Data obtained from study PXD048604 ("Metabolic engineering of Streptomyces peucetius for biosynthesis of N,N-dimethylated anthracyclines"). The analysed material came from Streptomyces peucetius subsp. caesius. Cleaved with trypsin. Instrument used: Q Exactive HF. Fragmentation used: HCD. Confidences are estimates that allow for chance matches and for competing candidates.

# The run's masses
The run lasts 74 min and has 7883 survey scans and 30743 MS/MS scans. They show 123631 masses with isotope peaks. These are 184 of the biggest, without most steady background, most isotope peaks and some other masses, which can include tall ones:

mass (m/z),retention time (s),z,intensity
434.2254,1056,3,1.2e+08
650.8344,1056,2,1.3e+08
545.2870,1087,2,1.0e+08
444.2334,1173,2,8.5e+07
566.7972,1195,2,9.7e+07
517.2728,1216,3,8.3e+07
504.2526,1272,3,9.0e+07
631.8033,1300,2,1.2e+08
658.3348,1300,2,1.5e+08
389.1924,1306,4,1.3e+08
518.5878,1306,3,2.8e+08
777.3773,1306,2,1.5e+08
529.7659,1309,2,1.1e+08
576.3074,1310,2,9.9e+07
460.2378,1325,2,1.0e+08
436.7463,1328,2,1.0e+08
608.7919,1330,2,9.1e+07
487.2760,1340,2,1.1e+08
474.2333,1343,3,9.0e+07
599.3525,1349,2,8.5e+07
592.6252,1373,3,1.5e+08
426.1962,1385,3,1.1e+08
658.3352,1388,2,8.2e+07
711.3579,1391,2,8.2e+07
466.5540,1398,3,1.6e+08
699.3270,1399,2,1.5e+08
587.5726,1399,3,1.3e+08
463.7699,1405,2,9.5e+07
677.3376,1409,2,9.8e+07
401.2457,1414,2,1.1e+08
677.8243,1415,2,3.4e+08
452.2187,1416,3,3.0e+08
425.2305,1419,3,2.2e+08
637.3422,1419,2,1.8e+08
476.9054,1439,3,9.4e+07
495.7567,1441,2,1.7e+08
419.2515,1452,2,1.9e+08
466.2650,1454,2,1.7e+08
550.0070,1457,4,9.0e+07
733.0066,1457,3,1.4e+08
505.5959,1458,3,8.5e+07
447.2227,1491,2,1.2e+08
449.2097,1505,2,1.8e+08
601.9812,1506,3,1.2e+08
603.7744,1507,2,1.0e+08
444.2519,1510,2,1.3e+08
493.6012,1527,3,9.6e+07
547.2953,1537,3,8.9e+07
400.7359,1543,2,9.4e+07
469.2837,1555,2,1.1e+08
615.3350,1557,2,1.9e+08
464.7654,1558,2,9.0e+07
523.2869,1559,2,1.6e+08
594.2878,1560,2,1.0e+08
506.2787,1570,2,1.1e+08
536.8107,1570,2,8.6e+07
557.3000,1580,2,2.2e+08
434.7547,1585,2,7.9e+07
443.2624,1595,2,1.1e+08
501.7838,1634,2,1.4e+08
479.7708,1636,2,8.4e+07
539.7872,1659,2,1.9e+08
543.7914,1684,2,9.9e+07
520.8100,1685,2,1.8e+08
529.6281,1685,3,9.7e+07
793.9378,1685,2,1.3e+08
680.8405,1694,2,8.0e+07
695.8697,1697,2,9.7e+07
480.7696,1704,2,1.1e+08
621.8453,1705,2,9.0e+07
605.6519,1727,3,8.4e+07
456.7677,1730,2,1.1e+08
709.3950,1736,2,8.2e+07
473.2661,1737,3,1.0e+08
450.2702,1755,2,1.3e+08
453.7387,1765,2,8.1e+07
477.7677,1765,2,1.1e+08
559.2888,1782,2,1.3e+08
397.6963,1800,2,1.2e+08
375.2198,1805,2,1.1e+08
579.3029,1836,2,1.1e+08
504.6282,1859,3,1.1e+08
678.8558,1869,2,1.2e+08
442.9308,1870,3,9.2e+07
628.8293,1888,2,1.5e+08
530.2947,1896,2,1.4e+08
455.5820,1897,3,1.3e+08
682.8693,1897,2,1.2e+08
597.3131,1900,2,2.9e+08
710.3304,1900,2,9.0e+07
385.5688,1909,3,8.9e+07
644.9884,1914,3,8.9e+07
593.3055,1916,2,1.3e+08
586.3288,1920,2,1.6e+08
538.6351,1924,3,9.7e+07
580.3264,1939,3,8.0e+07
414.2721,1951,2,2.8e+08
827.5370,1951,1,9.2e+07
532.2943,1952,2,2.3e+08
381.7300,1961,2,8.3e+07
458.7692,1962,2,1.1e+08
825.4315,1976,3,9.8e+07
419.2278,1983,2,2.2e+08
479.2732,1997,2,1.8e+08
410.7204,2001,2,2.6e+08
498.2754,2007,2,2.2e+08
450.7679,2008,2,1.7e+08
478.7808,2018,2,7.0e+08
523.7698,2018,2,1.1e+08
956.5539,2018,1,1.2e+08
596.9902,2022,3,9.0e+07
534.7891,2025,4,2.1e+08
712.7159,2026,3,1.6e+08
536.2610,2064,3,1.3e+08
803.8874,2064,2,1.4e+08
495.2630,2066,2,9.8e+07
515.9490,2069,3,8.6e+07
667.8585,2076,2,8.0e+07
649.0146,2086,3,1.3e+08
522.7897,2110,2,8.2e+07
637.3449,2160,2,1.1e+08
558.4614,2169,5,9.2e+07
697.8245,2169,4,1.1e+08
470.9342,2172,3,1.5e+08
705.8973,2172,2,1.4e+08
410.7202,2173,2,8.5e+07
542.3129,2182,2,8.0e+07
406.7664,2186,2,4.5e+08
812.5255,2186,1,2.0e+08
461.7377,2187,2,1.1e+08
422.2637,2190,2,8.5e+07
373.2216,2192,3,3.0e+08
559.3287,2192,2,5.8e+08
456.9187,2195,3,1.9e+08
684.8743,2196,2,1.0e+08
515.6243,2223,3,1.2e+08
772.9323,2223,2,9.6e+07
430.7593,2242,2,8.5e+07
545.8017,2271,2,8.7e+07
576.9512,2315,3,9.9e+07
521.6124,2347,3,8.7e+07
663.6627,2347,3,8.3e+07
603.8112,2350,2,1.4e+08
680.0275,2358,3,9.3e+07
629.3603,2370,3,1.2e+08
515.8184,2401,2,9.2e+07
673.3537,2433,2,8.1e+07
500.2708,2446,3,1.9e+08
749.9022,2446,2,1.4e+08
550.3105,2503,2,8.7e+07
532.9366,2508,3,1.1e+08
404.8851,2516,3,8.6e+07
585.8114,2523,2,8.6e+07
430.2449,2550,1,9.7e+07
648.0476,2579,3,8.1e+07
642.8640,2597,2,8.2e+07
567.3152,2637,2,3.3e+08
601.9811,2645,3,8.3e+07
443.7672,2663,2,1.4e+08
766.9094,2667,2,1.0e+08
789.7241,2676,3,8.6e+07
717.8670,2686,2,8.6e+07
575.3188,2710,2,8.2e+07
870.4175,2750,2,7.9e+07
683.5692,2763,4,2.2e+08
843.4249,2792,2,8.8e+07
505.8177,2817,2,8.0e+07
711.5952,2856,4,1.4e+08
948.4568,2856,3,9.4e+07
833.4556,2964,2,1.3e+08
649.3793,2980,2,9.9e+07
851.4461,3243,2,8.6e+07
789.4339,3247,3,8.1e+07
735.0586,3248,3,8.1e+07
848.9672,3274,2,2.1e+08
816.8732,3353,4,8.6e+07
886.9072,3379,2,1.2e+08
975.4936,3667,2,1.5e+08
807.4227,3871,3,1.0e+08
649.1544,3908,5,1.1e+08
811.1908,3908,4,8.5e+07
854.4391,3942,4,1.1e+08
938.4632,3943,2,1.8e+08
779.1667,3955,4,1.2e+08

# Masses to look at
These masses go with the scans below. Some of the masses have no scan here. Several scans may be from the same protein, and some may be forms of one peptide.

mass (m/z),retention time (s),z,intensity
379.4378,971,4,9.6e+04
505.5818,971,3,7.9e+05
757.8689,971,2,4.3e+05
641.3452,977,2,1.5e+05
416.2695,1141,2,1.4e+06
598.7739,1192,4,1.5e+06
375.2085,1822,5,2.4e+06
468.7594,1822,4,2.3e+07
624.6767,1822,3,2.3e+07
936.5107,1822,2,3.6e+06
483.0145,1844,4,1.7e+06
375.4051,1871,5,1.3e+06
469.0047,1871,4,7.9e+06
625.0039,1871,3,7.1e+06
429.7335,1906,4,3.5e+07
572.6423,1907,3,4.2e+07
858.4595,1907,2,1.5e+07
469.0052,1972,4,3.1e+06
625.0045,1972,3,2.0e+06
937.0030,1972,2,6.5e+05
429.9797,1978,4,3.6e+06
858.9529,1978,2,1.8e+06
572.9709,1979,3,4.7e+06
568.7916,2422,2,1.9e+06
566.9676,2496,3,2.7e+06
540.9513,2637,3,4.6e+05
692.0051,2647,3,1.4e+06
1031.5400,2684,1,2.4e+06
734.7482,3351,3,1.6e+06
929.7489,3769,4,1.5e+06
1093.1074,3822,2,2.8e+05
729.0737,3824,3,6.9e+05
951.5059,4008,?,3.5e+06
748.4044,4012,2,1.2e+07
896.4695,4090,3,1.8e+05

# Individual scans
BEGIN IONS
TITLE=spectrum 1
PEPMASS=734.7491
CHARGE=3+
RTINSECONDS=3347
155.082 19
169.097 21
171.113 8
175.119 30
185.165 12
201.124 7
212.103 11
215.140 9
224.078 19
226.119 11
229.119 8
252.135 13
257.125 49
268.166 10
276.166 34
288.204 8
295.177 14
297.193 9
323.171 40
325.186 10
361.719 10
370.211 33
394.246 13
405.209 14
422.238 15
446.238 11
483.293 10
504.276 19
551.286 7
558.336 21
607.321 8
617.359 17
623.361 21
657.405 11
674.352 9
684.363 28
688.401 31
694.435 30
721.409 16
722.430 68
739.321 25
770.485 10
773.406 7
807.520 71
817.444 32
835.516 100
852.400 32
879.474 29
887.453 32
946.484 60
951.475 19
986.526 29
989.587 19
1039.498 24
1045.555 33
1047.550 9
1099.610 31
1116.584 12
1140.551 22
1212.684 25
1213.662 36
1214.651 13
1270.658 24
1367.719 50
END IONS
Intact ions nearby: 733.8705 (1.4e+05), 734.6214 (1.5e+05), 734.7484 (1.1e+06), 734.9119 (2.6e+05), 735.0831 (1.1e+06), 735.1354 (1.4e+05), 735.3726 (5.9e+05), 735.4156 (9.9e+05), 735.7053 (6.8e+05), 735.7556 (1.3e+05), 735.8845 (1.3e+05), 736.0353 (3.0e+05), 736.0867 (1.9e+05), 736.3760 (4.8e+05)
Assignments: y1 = 175.119 | y2 = 276.166 | y3 = 405.209 | y4 = 504.276 | y5 = 617.359 | y6 = 688.401 | y7 = 817.444 | y8 = 946.484 | y9 = 1045.555 | y10 = 1116.584 | y11^2 = 607.321 | y12 = 1270.658 | y13 = 1367.719 | y13^2 = 684.363 | b6 = 623.361 | b7 = 722.430 | b7^2 = 361.719 | b8 = 835.516 | b10 = 989.587 | a7 = 694.435 | a8 = 807.520 | int PG = 155.082 | int PA = 169.097 | int AV = 171.113 | int VE-CO = 201.124 | int PAG = 226.119 | int VE = 229.119 | int PGP = 252.135 | int LPG = 268.166 | int PGPA = 323.171 | int PAGV = 325.186 | int PGPAV = 422.238 | int PGPAVE = 551.286
Matches:
1. QRIPAGVLPGPAVEEALVETR	near certain, 99%
Probable co-eluting peptide: AC(+57.02)HAEGLLVLTC(+57.02)GTYGNVLR/3 at m/z 735.37, with y2 = 288.204 | y5 = 558.336 | b7 = 739.321 | b8 = 852.400 | y8 = 879.474 | b9 = 951.475 | y9 = 1039.498 | y10 = 1140.551

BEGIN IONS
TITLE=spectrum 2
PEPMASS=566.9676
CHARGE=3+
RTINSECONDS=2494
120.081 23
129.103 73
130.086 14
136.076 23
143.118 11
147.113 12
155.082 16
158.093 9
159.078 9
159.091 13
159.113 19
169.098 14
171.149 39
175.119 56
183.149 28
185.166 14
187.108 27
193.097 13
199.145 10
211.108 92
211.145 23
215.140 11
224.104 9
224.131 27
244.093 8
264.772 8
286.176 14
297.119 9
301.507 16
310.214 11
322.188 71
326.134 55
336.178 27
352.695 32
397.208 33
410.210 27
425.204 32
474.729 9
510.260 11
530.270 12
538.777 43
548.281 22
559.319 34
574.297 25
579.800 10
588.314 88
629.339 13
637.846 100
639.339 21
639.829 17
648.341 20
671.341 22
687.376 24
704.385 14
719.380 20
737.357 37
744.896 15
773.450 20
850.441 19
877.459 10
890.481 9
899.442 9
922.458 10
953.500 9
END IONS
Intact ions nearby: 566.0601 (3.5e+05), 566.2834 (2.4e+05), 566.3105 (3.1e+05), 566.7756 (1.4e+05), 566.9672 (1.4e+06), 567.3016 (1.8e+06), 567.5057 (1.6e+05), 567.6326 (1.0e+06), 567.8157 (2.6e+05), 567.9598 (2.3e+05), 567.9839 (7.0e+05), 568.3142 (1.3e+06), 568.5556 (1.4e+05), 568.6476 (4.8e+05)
Assignments: y1 = 175.119 | y2 = 322.188 | y4 = 548.281 | y5 = 704.385 | y5^2 = 352.695 | y6^2 = 410.210 | y7^2 = 474.729 | y8^2 = 538.777 | y9^2 = 588.314 | y10^2 = 637.846 | y11^2 = 687.376 | y12^2 = 744.896 | b2 = 211.108 | b3 = 326.134 | b4 = 425.204 | y1-NH3 = 158.093 | y4-H2O = 530.270 | y9-NH3^2 = 579.800 | y10-NH3^2 = 629.339 | b2-H2O = 193.097 | a4 = 397.208 | int VV-CO = 171.149 | int VV = 199.145 | imm F = 120.081
Matches:
1. LN(-17.03)DVVVKEDRPEFR	likely, 75%
From: Large ribosomal subunit protein uL30 (rpmD, A0ABY6IDS8), if the peptide is right

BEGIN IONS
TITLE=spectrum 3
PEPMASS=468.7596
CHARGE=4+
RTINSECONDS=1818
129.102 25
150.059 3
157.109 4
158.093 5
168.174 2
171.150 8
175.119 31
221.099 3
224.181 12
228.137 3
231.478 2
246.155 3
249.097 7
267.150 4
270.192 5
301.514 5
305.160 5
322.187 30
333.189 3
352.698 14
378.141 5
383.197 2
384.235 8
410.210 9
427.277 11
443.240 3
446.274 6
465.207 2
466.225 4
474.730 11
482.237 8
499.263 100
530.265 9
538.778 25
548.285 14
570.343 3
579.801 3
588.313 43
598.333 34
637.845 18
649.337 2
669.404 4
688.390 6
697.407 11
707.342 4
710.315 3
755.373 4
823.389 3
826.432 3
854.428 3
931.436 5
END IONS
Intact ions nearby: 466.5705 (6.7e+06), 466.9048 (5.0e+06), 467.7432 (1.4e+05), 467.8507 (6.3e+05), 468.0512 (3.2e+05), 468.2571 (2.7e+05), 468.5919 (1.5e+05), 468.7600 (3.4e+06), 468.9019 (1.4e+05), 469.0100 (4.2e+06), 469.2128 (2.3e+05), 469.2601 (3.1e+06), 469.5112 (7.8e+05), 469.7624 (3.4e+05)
Assignments: y1 = 175.119 | y2 = 322.187 | y4 = 548.285 | y5^2 = 352.698 | y6^2 = 410.210 | y7^2 = 474.730 | y8^2 = 538.778 | y9^2 = 588.313 | y10^2 = 637.845 | b2 = 270.192 | b3 = 384.235 | b4 = 499.263 | b5 = 598.333 | b6 = 697.407 | y1-H2O = 157.109 | y1-NH3 = 158.093 | y2-NH3 = 305.160 | y7-NH3 = 931.436 | y9-NH3^2 = 579.801 | b4-NH3 = 482.237 | a6 = 669.404 | int LN = 228.137
Matches:
1. RLNDVVVKEDRPEFR	near certain, 99%
From: Large ribosomal subunit protein uL30 (rpmD, A0ABY6IDS8)

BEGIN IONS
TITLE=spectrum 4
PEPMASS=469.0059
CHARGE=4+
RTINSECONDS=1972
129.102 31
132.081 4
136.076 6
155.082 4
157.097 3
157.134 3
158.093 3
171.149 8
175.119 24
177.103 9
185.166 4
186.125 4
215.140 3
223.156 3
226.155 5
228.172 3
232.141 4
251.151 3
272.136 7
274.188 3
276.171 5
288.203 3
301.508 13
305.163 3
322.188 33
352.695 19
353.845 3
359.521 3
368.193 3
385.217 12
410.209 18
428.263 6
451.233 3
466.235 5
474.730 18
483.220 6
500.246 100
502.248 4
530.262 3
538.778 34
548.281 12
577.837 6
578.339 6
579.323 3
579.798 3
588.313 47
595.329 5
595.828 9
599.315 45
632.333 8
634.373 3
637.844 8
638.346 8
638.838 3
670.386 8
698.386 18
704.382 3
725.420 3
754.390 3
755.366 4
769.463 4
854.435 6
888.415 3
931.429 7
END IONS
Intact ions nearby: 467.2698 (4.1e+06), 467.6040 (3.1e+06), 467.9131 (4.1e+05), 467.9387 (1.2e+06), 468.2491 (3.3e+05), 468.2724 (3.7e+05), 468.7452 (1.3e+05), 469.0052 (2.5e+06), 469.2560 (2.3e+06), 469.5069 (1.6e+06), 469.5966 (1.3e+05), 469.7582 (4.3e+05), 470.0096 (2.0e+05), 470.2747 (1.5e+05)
Compared with scan 3, the neutral mass is about 0.99 Da heavier. Recurring here: that scan's y2, y4, y5^2, y6^2, y7^2, y8^2, y9^2 and y10^2. Moved by the same mass: scan 3's b3 to 385.217, b4 to 500.246, b5 to 599.315, b6 to 698.386.
Assignments: y1 = 175.119 | y2 = 322.188 | y3 = 451.233 | y4 = 548.281 | y5 = 704.382 | y5^2 = 352.695 | y6^2 = 410.209 | y7^2 = 474.730 | y8^2 = 538.778 | y8^3 = 359.521 | y9^2 = 588.313 | y10^2 = 637.844 | b3 = 385.217 | b4 = 500.246 | b5 = 599.315 | b6 = 698.386 | y1-NH3 = 158.093 | y2-NH3 = 305.163 | y7-NH3 = 931.429 | y9-NH3^2 = 579.798 | b3-NH3 = 368.193 | b4-NH3 = 483.220 | a6 = 670.386 | int VK = 228.172 | int DR = 272.136 | y10^2 iso1 = 638.346
Matches:
1. RLN(+0.98)DVVVKEDRPEFR	very likely, 90%
From: Large ribosomal subunit protein uL30 (rpmD, A0ABY6IDS8)

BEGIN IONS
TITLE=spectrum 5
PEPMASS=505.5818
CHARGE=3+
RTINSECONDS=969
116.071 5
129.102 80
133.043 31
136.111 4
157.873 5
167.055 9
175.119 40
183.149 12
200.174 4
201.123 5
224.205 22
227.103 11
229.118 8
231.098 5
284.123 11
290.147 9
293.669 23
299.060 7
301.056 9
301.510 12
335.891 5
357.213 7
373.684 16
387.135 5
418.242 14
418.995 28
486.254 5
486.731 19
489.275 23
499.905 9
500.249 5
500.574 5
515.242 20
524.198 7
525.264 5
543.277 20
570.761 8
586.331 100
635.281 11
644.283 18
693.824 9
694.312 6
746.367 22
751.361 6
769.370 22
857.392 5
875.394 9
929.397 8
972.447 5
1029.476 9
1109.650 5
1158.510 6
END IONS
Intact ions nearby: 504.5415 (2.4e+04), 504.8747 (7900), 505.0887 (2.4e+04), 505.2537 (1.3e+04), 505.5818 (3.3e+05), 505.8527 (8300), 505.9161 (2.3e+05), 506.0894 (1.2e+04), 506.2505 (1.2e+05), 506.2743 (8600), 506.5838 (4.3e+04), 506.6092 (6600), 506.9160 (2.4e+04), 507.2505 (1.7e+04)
Assignments: y1 = 175.119 | y2 = 290.147 | y3 = 418.242 | y4 = 489.275 | y5 = 586.331 | y5^2 = 293.669 | y6 = 746.367 | y6^2 = 373.684 | y7 = 875.394 | y8 = 972.447 | y8^2 = 486.731 | y9 = 1029.476 | y9^2 = 515.242 | y10 = 1158.510 | y11^2 = 644.283 | y12^2 = 693.824 | b3 = 357.213 | b4 = 486.254 | b5 = 543.277 | b7 = 769.370 | b8 = 929.397 | y7-H2O = 857.392 | y10-H2O^2 = 570.761 | y11-H2O^2 = 635.281 | b5-H2O = 525.264 | b7-H2O = 751.361 | a2 = 200.174 | parent-NH3^3 = 499.905 | int VE-CO = 201.123 | int PE = 227.103 | int VE = 229.118 | int EGP = 284.123 | int PEC(+57.02) = 387.135 | imm C(cam) = 133.043
Matches:
1. KVEEGPEC(+57.02)PAKDR	near certain, 99%
From: SPOR domain-containing protein (OGH68_09970, A0ABY6I7G7)

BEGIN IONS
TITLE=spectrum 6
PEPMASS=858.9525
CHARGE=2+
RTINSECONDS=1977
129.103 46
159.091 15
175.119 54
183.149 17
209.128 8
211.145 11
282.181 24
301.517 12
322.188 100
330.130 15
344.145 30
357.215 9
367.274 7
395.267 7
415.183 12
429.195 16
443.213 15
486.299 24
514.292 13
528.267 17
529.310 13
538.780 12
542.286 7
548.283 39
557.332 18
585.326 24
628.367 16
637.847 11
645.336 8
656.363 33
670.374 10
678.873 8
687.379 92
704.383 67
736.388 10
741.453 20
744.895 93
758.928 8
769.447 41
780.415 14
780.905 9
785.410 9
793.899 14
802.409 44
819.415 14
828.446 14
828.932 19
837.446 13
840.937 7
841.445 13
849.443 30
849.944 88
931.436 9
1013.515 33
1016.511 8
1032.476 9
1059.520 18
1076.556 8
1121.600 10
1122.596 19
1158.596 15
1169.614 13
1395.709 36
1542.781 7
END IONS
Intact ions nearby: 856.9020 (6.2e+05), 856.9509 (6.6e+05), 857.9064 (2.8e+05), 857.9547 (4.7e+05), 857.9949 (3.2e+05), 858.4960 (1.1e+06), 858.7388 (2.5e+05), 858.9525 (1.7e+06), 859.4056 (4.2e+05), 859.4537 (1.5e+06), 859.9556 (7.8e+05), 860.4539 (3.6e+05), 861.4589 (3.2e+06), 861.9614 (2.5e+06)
Relative to scan 4, this peptide measures about 156.10 Da lighter. Shared peaks include scan 4's y1, y2, y4, y5, y8^2 and y10^2. Shifted by that mass: scan 4's b4 to 344.145 (b3 here), b5 to 443.213 (b4 here), b6 to 542.286 (b5 here).
Assignments: y1 = 175.119 | y2 = 322.188 | y4 = 548.283 | y5 = 704.383 | y6 = 819.415 | y8 = 1076.556 | y8^2 = 538.780 | y10^2 = 637.847 | y11^2 = 687.379 | y12^2 = 744.895 | y13^2 = 802.409 | b3 = 344.145 | b4 = 443.213 | b5 = 542.286 | b7 = 769.447 | b9 = 1013.515 | b10 = 1169.614 | b12 = 1395.709 | b13 = 1542.781 | y7-NH3 = 931.436 | y8-NH3 = 1059.520 | y9-NH3 = 1158.596 | y11-NH3^2 = 678.873 | y12-NH3^2 = 736.388 | y13-NH3^2 = 793.899 | a7 = 741.453 | parent-H2O^2 = 849.944 | int N(+0.98)DV = 330.130 | int VKE = 357.215 | int N(+0.98)DVV = 429.195
Matches:
1. LN(+0.98)DVVVKEDRPEFR	near certain, 99%
From: Large ribosomal subunit protein uL30 (rpmD, A0ABY6IDS8)

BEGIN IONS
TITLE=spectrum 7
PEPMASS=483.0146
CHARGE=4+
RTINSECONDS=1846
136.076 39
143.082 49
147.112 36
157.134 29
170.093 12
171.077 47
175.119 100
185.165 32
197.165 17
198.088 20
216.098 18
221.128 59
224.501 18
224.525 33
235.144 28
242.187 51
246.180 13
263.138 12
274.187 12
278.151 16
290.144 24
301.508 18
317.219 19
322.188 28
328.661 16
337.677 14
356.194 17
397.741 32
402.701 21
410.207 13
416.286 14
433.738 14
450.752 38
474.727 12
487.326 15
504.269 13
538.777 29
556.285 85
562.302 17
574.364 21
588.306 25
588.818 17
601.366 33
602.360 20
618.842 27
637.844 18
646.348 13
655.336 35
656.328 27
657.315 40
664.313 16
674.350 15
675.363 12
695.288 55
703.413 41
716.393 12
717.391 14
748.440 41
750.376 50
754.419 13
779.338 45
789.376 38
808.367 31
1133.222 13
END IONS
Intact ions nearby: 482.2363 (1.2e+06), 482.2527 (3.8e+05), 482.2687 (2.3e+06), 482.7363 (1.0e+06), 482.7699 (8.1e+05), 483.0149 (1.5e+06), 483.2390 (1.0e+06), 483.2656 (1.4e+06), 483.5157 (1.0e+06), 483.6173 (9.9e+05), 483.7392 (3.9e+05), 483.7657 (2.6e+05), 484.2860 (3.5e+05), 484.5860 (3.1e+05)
Relative to scan 3, the neutral mass is about 57.02 Da heavier. The peaks in common include that scan's y1, y2, y6^2, y7^2, y8^2, y9^2 and y10^2. Shifted by that mass: scan 3's b4 to 556.285, b6 to 754.419.
Assignments: y1 = 175.119 | y2 = 322.188 | y6^2 = 410.207 | y7^2 = 474.727 | y8^2 = 538.777 | y9^2 = 588.306 | y10^2 = 637.844 | b3^2 = 221.128 | b4 = 556.285 | b6 = 754.419
Matches:
1. (+57.02)-RLNDVVVKEDRPEFR	likely, 65%
2. RLND(+57.02)VVVKEDRPEFR	long shot, 5%
Same sequence; the site is what is uncertain.
From: Large ribosomal subunit protein uL30 (rpmD, A0ABY6IDS8), if the peptide is right

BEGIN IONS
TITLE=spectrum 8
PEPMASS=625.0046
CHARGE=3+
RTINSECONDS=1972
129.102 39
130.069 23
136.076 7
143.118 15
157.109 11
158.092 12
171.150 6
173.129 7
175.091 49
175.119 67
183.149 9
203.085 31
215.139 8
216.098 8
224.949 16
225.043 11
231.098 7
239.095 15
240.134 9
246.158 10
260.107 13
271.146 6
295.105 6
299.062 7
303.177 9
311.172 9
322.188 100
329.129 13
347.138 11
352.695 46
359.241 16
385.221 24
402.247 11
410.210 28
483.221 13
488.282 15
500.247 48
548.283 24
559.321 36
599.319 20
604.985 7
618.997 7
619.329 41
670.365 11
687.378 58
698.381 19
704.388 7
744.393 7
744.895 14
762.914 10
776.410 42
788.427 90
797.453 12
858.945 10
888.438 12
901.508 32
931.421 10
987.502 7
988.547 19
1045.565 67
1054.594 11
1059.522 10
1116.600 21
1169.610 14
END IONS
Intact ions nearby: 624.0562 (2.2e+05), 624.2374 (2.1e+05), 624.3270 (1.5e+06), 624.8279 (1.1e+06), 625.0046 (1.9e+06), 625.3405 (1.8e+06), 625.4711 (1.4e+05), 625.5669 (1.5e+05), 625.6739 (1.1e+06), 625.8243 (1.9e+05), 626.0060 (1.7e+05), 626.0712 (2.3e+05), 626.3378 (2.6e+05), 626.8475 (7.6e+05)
Same neutral mass as scan 4, in a different charge state and at about the same time. Recurring here: scan 4's b5, b6, y1, y2, y4, y5, y5^2 and y6^2.
Assignments: y1 = 175.119 | y2 = 322.188 | y4 = 548.283 | y5 = 704.388 | y5^2 = 352.695 | y6^2 = 410.210 | y11^2 = 687.378 | y12^2 = 744.895 | y14^2 = 858.945 | b3 = 385.221 | b4 = 500.247 | b5 = 599.319 | b6 = 698.381 | b7 = 797.453 | b9 = 1054.594 | b10 = 1169.610 | b13^2 = 776.410 | y1-H2O = 157.109 | y1-NH3 = 158.092 | y7-NH3 = 931.421 | y8-NH3 = 1059.522 | b4-NH3 = 483.221 | parent-H2O^3 = 618.997 | parent-NH3^3 = 619.329
Matches:
1. RLN(+0.98)DVVVKEDRPEFR	near certain, 98%
From: Large ribosomal subunit protein uL30 (rpmD, A0ABY6IDS8)

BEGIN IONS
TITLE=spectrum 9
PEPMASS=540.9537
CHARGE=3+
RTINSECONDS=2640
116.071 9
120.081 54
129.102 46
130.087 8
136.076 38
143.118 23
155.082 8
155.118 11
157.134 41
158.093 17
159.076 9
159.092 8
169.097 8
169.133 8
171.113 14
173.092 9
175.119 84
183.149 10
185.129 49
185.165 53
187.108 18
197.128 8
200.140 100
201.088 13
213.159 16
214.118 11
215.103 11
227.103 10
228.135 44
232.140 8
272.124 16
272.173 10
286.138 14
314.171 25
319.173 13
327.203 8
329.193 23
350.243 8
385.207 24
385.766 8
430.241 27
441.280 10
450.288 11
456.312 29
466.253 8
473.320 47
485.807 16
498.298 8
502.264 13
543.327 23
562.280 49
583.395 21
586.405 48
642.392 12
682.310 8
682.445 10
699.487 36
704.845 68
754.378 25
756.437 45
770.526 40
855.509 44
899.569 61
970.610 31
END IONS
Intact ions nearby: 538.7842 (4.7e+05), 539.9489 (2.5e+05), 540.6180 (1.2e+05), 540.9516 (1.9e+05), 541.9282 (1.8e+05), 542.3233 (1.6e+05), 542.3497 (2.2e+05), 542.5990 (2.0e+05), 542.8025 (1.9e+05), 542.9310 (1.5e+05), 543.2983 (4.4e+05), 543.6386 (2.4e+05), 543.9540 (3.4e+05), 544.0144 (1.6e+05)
Assignments: y1 = 175.119 | y2 = 232.140 | y3 = 319.173 | y6 = 682.310 | y10^2 = 562.280 | y13^2 = 704.845 | y14^2 = 754.378 | b2 = 213.159 | b5 = 498.298 | y1-NH3 = 158.093 | a2 = 185.165 | int GLN(+0.98) = 286.138 | int VGLN(+0.98) = 385.207 | imm Y = 136.076
Matches:
1. IVGLN(+0.98)GIRDAYESGR	very likely, 95%
From: DNA topoisomerase (ATP-hydrolyzing) (OGH68_27890, A0ABY6ID27)

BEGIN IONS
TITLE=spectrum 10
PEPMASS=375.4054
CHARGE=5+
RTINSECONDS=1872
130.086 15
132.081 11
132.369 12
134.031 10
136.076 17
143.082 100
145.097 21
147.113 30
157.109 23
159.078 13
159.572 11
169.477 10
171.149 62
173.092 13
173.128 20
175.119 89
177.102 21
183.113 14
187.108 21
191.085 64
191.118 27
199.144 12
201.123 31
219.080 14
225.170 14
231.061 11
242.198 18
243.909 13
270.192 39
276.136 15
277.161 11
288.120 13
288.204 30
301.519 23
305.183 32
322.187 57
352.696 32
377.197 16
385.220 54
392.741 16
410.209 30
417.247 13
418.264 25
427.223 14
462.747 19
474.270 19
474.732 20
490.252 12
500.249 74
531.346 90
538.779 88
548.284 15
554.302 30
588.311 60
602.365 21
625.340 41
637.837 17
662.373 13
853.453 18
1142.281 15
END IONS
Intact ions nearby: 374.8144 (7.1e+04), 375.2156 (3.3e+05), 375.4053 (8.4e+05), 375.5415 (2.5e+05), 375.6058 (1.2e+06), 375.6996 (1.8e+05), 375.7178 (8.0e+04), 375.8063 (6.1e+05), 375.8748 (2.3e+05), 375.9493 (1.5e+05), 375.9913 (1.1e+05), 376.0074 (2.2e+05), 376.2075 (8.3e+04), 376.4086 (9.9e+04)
The same neutral mass as scan 8, at another charge, but 2 min earlier. Recurring here: that scan's b3, b4, y1, y2, y4, y5^2 and y6^2.
Assignments: y1 = 175.119 | y2 = 322.187 | y4 = 548.284 | y5^2 = 352.696 | y6^2 = 410.209 | y7^2 = 474.732 | y8^2 = 538.779 | y9^2 = 588.311 | b2 = 270.192 | b3 = 385.220 | b4 = 500.249 | y1-H2O = 157.109 | a2 = 242.198
Matches:
1. RLN(+0.98)DVVVKEDRPEFR	very likely, 90%
From: Large ribosomal subunit protein uL30 (rpmD, A0ABY6IDS8)

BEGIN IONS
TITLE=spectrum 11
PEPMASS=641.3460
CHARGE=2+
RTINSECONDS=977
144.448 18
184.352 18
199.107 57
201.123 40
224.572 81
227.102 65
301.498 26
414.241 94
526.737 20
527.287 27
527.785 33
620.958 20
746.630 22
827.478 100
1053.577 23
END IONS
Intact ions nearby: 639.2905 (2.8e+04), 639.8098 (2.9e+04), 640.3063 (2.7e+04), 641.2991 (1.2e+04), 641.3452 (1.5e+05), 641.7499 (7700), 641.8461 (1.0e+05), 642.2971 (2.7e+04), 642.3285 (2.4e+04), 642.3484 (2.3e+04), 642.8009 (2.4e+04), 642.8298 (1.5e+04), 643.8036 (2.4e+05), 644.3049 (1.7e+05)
Assignments: -
Matches: no confident match

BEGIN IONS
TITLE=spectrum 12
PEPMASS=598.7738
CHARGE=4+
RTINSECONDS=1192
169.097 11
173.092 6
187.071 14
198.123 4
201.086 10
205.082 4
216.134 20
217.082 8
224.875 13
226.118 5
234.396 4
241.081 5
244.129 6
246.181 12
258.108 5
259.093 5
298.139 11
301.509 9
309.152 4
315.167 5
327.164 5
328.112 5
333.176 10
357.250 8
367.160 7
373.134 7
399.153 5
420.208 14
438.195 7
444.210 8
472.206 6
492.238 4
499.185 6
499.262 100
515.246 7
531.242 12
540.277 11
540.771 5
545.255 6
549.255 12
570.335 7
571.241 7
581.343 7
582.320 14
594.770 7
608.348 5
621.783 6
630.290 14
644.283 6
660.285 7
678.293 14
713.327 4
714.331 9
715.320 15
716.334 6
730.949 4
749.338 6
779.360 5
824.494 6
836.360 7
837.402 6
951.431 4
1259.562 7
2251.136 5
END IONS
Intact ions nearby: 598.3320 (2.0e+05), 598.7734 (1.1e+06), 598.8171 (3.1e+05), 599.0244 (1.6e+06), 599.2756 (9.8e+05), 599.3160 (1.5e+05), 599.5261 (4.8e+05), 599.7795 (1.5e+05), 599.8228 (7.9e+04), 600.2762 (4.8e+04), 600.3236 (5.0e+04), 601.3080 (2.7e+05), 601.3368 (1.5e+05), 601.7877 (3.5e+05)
Assignments: -
Matches: none found

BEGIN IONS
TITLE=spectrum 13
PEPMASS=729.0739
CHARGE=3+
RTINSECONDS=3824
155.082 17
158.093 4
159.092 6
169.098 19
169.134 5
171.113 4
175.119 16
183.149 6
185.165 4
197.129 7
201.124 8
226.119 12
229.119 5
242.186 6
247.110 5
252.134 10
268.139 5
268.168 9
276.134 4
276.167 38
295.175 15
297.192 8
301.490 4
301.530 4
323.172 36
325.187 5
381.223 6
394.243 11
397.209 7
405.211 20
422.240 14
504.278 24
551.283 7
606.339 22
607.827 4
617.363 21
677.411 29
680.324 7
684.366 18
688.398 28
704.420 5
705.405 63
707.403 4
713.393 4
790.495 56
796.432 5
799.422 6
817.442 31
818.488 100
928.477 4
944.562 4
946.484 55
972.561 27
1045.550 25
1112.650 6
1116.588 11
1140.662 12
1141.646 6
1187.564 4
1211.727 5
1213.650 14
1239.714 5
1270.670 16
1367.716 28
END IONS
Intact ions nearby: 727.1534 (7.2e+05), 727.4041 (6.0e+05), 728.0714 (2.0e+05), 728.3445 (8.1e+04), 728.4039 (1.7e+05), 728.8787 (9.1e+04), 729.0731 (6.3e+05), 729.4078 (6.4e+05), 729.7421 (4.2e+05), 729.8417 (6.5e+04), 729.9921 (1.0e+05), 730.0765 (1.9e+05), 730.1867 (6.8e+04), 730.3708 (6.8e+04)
Relative to scan 1, this peptide measures about 17.03 Da lighter. Shared peaks include scan 1's y6, y7, y8, y9, y10, y12, y13 and y13^2. Shifted by that mass: that scan's b6 to 606.339, b7 to 705.405, b8 to 818.488, b10 to 972.561.
Assignments: y1 = 175.119 | y2 = 276.167 | y3 = 405.211 | y4 = 504.278 | y5 = 617.363 | y6 = 688.398 | y7 = 817.442 | y8 = 946.484 | y9 = 1045.550 | y10 = 1116.588 | y11 = 1213.650 | y12 = 1270.670 | y13 = 1367.716 | y13^2 = 684.366 | b2 = 268.139 | b3 = 381.223 | b6 = 606.339 | b7 = 705.405 | b8 = 818.488 | b10 = 972.561 | b12 = 1140.662 | b13 = 1239.714 | y1-NH3 = 158.093 | y7-H2O = 799.422 | y8-H2O = 928.477 | a7 = 677.411 | a8 = 790.495 | a10 = 944.562 | a13 = 1211.727 | int PG = 155.082 | int PA = 169.098 | int AV = 171.113 | int VE-CO = 201.124 | int PAG = 226.119 | int VE = 229.119 | int PGP = 252.134 | int LPG = 268.168 | int PGPA = 323.172 | int PAGV = 325.187 | int PAVE = 397.209 | int PGPAV = 422.240 | int PGPAVE = 551.283
Matches:
1. (-17.03)-QRIPAGVLPGPAVEEALVETR	near certain, 99%

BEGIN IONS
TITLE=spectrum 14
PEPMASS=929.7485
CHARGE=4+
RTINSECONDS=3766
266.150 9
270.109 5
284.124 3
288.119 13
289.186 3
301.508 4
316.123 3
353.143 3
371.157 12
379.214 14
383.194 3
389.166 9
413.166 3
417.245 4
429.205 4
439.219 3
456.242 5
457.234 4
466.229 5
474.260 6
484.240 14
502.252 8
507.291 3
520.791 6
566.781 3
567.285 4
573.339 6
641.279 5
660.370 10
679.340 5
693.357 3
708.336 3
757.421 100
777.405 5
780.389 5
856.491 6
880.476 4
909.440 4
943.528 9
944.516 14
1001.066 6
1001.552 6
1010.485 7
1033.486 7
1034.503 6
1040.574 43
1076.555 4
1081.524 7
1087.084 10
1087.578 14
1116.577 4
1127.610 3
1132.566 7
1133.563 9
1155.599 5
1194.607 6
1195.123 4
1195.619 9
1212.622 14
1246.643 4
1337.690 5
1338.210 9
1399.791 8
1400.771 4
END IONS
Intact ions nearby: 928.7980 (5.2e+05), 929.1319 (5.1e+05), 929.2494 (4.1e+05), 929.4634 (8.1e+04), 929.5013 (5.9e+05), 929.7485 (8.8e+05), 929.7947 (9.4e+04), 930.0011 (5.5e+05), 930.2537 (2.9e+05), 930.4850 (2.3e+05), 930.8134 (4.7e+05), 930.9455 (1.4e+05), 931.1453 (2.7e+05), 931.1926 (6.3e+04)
Assignments: y3 = 417.245 | y5 = 573.339 | y6 = 660.370 | y7 = 757.421 | y7^2 = 379.214 | y8 = 856.491 | y9 = 943.528 | y10 = 1040.574 | y10^2 = 520.791 | y11 = 1155.599 | y12 = 1212.622 | y27^2 = 1400.771 | b3 = 288.119 | b4 = 389.166 | b5 = 502.252 | b23^2 = 1195.123 | b26^2 = 1337.690 | y12-H2O = 1194.607 | b3-H2O = 270.109 | b4-H2O = 371.157 | b5-H2O = 484.240 | int PDA = 284.124 | int IGDP = 383.194 | int PDAE = 413.166 | int PDAELD = 641.279 | b23^2 iso1 = 1195.619
Matches:
1. TGETLPDAELDSLKKHDAILLGAIGDPSVPSGVLER picked at isotope +2	very likely, 90%

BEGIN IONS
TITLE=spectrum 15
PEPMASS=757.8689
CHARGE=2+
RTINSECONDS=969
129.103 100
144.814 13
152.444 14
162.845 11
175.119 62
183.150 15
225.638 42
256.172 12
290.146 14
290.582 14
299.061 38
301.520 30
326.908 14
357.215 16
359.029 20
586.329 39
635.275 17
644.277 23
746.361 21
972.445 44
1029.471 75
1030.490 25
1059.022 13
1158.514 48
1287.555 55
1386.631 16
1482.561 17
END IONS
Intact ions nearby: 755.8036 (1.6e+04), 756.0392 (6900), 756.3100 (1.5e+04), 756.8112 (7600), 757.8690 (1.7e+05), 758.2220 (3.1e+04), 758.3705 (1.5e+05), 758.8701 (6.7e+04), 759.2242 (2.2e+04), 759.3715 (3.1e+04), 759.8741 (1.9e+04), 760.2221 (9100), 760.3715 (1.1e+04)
The same neutral mass as scan 5, in a different charge state and at about the same time. Recurring here: that scan's y1, y2, y5, y6, y8, y9, y10 and y11^2.
Assignments: y1 = 175.119 | y2 = 290.146 | y5 = 586.329 | y6 = 746.361 | y8 = 972.445 | y9 = 1029.471 | y10 = 1158.514 | y11 = 1287.555 | y11^2 = 644.277 | y12 = 1386.631 | b3 = 357.215 | y11-H2O^2 = 635.275
Matches:
1. KVEEGPEC(+57.02)PAKDR	near certain, 99%
From: SPOR domain-containing protein (OGH68_09970, A0ABY6I7G7)

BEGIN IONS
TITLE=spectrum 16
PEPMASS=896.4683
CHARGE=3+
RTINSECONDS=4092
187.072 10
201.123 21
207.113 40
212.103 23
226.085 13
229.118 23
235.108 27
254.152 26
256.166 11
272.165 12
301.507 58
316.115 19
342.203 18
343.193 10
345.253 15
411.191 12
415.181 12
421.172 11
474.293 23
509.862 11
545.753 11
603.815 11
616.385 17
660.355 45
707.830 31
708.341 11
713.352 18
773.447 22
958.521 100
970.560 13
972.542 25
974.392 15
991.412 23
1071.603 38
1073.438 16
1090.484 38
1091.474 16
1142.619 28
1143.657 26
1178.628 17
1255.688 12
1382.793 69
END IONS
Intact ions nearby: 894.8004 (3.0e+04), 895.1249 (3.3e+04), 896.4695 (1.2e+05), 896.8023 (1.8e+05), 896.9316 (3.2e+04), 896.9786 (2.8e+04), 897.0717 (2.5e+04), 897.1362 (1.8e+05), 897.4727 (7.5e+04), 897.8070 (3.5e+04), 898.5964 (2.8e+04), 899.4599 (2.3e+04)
Assignments: y3 = 345.253 | y4 = 474.293 | y6 = 660.355 | y7 = 773.447 | y9 = 958.521 | y10 = 1071.603 | b2 = 235.108 | b4 = 421.172 | b10 = 991.412 | b11 = 1090.484 | b10-NH3 = 974.392 | b11-NH3 = 1073.438 | a2 = 207.113 | int AD = 187.072 | int EV-CO = 201.123 | int EV = 229.118 | int AIA = 256.166 | int GEE = 316.115 | int GEEV = 415.181
Matches:
1. AYADANEANAVIGTAIALGQLGEEVVK	very likely, 90%

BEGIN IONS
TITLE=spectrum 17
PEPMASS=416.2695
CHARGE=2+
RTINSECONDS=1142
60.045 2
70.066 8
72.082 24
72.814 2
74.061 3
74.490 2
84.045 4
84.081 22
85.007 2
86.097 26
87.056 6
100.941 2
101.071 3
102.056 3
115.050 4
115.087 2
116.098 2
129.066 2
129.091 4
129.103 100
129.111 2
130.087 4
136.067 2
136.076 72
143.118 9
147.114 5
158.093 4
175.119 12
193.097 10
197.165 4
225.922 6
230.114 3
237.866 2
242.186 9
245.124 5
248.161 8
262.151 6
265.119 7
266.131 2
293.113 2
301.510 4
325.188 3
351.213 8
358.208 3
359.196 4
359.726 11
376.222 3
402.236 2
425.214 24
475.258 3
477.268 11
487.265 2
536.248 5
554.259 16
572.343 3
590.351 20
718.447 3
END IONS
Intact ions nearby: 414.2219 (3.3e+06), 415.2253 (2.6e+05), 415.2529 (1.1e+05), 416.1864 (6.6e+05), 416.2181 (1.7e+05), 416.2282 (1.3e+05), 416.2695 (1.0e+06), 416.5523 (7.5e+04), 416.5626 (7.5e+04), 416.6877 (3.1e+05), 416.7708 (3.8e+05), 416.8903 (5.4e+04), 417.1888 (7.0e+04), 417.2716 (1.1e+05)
Assignments: y1 = 147.114 | y2 = 248.161 | y3 = 376.222 | y4 = 477.268 | y5 = 590.351 | y6 = 718.447 | y6^2 = 359.726 | b2 = 242.186 | y1-H2O = 129.103 | y1-NH3 = 130.087 | y3-H2O = 358.208 | y3-NH3 = 359.196 | y5-H2O = 572.343 | y6-NH3^2 = 351.213 | imm T = 74.061 | imm Q-NH3 = 84.045 | imm K-NH3 = 84.081 | imm L/I = 86.097 | imm Q = 101.071
Matches:
1. LKITQTK	near certain, 99%
From: Large ribosomal subunit protein uL30 (rpmD, A0ABY6IDS8)

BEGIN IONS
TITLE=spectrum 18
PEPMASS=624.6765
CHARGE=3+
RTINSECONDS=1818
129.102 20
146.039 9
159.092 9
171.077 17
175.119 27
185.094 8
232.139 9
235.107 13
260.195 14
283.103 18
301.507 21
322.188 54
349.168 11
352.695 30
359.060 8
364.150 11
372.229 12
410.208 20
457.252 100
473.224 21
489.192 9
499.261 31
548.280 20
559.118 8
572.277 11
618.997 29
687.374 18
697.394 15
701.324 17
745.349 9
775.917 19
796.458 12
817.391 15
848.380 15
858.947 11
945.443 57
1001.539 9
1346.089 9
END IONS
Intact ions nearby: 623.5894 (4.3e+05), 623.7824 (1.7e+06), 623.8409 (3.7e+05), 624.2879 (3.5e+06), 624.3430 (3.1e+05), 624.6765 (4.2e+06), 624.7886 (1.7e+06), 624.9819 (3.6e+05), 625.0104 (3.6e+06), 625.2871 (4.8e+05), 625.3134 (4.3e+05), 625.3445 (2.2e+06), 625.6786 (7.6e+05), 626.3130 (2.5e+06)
The same neutral mass as scan 3, in a different charge state and at about the same time. Shared peaks include that scan's b4, b6, y1, y2, y4, y5^2 and y6^2.
Assignments: y1 = 175.119 | y2 = 322.188 | y4 = 548.280 | y5^2 = 352.695 | y6^2 = 410.208 | y11^2 = 687.374 | b4 = 499.261 | b6 = 697.394 | b7 = 796.458 | b13^2 = 775.917 | parent-NH3^3 = 618.997
Matches:
1. RLNDVVVKEDRPEFR	near certain, 99%
From: Large ribosomal subunit protein uL30 (rpmD, A0ABY6IDS8)

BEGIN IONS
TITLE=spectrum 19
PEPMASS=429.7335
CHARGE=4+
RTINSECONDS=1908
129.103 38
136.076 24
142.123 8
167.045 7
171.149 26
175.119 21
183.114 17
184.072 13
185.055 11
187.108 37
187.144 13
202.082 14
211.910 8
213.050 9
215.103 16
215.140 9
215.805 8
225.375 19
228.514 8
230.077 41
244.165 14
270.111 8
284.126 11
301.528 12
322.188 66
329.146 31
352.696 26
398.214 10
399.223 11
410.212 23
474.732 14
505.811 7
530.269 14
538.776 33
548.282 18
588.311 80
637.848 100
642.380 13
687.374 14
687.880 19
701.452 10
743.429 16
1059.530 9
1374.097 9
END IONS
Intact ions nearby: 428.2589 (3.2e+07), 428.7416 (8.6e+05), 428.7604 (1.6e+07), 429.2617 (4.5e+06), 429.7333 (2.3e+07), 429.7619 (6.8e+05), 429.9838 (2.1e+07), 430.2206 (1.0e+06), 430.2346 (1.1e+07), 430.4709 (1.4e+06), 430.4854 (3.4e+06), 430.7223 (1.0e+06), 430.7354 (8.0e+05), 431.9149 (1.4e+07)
Compared with scan 6, the neutral mass is about 0.99 Da lighter. The peaks in common include that scan's y1, y2, y4, y8^2, y10^2 and y11^2.
Assignments: y1 = 175.119 | y2 = 322.188 | y4 = 548.282 | y5^2 = 352.696 | y6^2 = 410.212 | y7^2 = 474.732 | y8^2 = 538.776 | y9^2 = 588.311 | y10^2 = 637.848 | y11^2 = 687.374 | y4-H2O = 530.269 | y8-NH3 = 1059.530 | int DV-CO = 187.108 | int ND-CO = 202.082 | int DV = 215.103 | int ND = 230.077 | int NDV = 329.146 | y11^2 iso1 = 687.880
Matches:
1. LNDVVVKEDRPEFR	near certain, 99%
From: Large ribosomal subunit protein uL30 (rpmD, A0ABY6IDS8)

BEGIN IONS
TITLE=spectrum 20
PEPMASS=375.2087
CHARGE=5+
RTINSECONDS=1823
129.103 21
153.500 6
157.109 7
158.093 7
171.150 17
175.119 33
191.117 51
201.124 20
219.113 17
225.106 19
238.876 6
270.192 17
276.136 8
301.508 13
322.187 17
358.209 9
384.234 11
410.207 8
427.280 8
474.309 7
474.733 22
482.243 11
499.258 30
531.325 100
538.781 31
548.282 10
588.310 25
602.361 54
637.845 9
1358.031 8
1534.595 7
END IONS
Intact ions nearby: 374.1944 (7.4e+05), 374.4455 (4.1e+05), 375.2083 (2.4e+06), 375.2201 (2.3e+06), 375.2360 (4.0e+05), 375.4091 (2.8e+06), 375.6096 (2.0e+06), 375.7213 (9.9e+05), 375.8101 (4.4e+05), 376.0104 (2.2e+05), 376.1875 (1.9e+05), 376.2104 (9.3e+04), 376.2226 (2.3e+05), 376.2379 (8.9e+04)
Same neutral mass as scan 18, at another charge and at about the same time. Recurring here: scan 18's b4, y1, y2, y4 and y6^2.
Assignments: y1 = 175.119 | y2 = 322.187 | y4 = 548.282 | y6^2 = 410.207 | y7^2 = 474.733 | y8^2 = 538.781 | y9^2 = 588.310 | y10^2 = 637.845 | b2 = 270.192 | b3 = 384.234 | b4 = 499.258 | y1-H2O = 157.109 | y1-NH3 = 158.093
Matches:
1. RLNDVVVKEDRPEFR	near certain, 99%
From: Large ribosomal subunit protein uL30 (rpmD, A0ABY6IDS8)

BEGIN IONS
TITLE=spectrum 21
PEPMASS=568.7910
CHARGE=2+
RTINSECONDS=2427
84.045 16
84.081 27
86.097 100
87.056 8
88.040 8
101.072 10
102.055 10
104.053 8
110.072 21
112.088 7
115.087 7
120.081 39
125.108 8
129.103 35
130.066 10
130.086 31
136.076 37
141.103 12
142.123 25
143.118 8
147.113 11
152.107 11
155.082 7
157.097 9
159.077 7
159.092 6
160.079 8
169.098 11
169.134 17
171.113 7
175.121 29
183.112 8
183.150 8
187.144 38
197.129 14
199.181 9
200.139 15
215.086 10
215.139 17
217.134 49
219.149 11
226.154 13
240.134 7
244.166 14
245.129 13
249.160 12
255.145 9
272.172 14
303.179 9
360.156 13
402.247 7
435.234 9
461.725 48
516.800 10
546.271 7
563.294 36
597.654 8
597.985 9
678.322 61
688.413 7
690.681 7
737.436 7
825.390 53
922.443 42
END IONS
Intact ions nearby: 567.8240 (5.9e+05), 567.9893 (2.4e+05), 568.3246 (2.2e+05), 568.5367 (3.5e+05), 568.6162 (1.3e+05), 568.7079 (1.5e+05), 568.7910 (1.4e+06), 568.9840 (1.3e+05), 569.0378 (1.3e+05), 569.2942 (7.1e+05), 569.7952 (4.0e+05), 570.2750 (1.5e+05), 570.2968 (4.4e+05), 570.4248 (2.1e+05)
Assignments: y1 = 175.121 | y2 = 272.172 | y3 = 435.234 | y4 = 563.294 | y5 = 678.322 | y6 = 825.390 | y7 = 922.443 | y7^2 = 461.725 | b2 = 215.139 | y2-NH3 = 255.145 | y4-NH3 = 546.271 | b2-H2O = 197.129 | a2 = 187.144 | int PF-CO = 217.134 | int PF = 245.129 | int PFD = 360.156 | imm Q-NH3 = 84.045 | imm L/I = 86.097 | imm D = 88.040 | imm Q = 101.072 | imm R-NH3 = 112.088 | imm F = 120.081 | imm Y = 136.076
Matches:
1. LTPFDQYPR	near certain, 99%
From: DNA topoisomerase (ATP-hydrolyzing) (OGH68_27890, A0ABY6ID27)

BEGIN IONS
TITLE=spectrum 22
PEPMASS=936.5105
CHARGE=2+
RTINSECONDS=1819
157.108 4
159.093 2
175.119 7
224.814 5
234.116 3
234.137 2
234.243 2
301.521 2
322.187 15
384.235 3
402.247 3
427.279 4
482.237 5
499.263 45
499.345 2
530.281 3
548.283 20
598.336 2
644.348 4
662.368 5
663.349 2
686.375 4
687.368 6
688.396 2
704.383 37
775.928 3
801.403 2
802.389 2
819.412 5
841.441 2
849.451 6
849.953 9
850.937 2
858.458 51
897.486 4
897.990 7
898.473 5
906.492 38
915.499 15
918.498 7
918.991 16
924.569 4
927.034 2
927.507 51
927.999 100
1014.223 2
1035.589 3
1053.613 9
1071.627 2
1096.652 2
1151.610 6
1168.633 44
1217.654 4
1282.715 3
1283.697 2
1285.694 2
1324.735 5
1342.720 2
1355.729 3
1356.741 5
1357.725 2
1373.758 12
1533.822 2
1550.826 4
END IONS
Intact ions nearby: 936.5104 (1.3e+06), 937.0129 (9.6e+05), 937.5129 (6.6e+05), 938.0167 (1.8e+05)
The same neutral mass as scan 20, in a different charge state and at about the same time. Shared peaks include scan 20's b3, b4, y1, y2 and y4.
Assignments: y1 = 175.119 | y2 = 322.187 | y4 = 548.283 | y5 = 704.383 | y6 = 819.412 | y11 = 1373.758 | y14^2 = 858.458 | b3 = 384.235 | b4 = 499.263 | b5 = 598.336 | b8 = 924.569 | b9 = 1053.613 | b10 = 1168.633 | b11 = 1324.735 | b13 = 1550.826 | b14^2 = 849.451 | y1-H2O = 157.108 | y5-H2O = 686.375 | y6-H2O = 801.403 | y6-NH3 = 802.389 | y14-NH3^2 = 849.953 | b4-NH3 = 482.237 | b9-H2O = 1035.589 | b10-NH3 = 1151.610 | parent-H2O^2 = 927.507 | parent-NH3^2 = 927.999
Matches:
1. RLNDVVVKEDRPEFR	near certain, 99%
From: Large ribosomal subunit protein uL30 (rpmD, A0ABY6IDS8)

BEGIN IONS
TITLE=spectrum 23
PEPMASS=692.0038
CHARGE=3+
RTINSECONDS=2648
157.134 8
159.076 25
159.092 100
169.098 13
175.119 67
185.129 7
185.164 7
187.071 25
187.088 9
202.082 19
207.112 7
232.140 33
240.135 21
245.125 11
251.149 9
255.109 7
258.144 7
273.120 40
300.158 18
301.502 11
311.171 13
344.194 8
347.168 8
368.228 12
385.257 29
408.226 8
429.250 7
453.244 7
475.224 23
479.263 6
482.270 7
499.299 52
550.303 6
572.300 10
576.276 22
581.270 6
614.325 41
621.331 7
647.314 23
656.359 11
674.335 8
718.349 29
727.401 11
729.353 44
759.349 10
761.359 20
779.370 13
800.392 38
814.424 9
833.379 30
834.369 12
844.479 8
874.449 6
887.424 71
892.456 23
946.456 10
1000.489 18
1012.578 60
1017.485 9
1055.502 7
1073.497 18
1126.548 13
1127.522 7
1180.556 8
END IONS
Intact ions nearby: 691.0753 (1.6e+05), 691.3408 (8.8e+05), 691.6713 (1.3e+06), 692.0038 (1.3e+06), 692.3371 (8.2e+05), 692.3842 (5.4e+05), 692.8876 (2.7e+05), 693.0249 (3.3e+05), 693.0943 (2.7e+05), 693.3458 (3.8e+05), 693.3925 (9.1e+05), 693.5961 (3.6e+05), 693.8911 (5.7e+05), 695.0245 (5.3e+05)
Assignments: y1 = 175.119 | y3 = 385.257 | y4 = 499.299 | y5 = 614.325 | y6 = 729.353 | y7 = 800.392 | y8 = 887.424 | y9 = 1073.497 | b2 = 187.071 | b3 = 300.158 | b6 = 656.359 | b7 = 727.401 | b8 = 814.424 | b10 = 1000.489 | y3-NH3 = 368.228 | y4-NH3 = 482.270 | y9-H2O = 1055.502 | a2 = 159.076 | int EK-H2O = 240.135 | int EK = 258.144 | imm W = 159.092
Matches:
1. GEIEKVASGEWSADDNPLR picked at isotope +1	near certain, 99%

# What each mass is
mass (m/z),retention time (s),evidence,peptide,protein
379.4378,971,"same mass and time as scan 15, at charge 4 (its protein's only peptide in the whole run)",KVEEGPEC(+57.02)PAKDR,SPOR domain-containing protein (A0ABY6I7G7) (rests on one peptide)
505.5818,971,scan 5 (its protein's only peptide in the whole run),KVEEGPEC(+57.02)PAKDR,SPOR domain-containing protein (A0ABY6I7G7) (rests on one peptide)
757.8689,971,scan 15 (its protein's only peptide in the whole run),KVEEGPEC(+57.02)PAKDR,SPOR domain-containing protein (A0ABY6I7G7) (rests on one peptide)
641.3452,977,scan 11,no label,-
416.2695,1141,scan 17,LKITQTK,rpmD
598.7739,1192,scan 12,no label,-
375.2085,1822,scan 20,RLNDVVVKEDRPEFR,rpmD
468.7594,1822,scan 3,RLNDVVVKEDRPEFR,rpmD
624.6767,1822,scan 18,RLNDVVVKEDRPEFR,rpmD
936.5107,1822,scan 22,RLNDVVVKEDRPEFR,rpmD
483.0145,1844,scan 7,(+57.02)-RLNDVVVKEDRPEFR (uncertain),"rpmD, if the peptide is right"
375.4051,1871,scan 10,RLN(+0.98)DVVVKEDRPEFR,rpmD
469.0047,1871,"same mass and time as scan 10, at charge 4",RLN(+0.98)DVVVKEDRPEFR,rpmD
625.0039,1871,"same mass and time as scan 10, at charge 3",RLN(+0.98)DVVVKEDRPEFR,rpmD
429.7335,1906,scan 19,LNDVVVKEDRPEFR,rpmD
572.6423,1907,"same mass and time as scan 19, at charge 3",LNDVVVKEDRPEFR,rpmD
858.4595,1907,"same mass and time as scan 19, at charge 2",LNDVVVKEDRPEFR,rpmD
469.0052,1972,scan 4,RLN(+0.98)DVVVKEDRPEFR,rpmD
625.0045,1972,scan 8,RLN(+0.98)DVVVKEDRPEFR,rpmD
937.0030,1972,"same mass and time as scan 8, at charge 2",RLN(+0.98)DVVVKEDRPEFR,rpmD
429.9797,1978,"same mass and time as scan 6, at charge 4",LN(+0.98)DVVVKEDRPEFR,rpmD
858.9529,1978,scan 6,LN(+0.98)DVVVKEDRPEFR,rpmD
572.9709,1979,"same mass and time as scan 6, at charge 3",LN(+0.98)DVVVKEDRPEFR,rpmD
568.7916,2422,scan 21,LTPFDQYPR,DNA topoisomerase (ATP-hydrolyzing) (A0ABY6ID27)
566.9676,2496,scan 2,LN(-17.03)DVVVKEDRPEFR (uncertain),"rpmD, if the peptide is right"
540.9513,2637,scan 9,IVGLN(+0.98)GIRDAYESGR,DNA topoisomerase (ATP-hydrolyzing) (A0ABY6ID27)
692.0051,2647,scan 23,GEIEKVASGEWSADDNPLR picked at isotope +1,-
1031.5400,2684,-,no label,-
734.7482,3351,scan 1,QRIPAGVLPGPAVEEALVETR,-
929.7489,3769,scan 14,TGETLPDAELDSLKKHDAILLGAIGDPSVPSGVLER picked at isotope +2,-
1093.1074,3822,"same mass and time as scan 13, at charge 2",(-17.03)-QRIPAGVLPGPAVEEALVETR,-
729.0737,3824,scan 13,(-17.03)-QRIPAGVLPGPAVEEALVETR,-
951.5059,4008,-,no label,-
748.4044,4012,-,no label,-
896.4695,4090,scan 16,AYADANEANAVIGTAIALGQLGEEVVK,-

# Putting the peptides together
- Scans 3, 4, 6, 8, 10, 17, 18, 19, 20 and 22: 3 peptides of Large ribosomal subunit protein uL30 (rpmD, A0ABY6IDS8). These scans cover residues 4-10 and 30-44 of its 60 residues. Scans 2 and 7 may belong here too.
- Scans 9 and 21: 2 peptides of DNA topoisomerase (ATP-hydrolyzing) (OGH68_27890, A0ABY6ID27). These scans cover residues 234-248 and 740-748 of its 816 residues.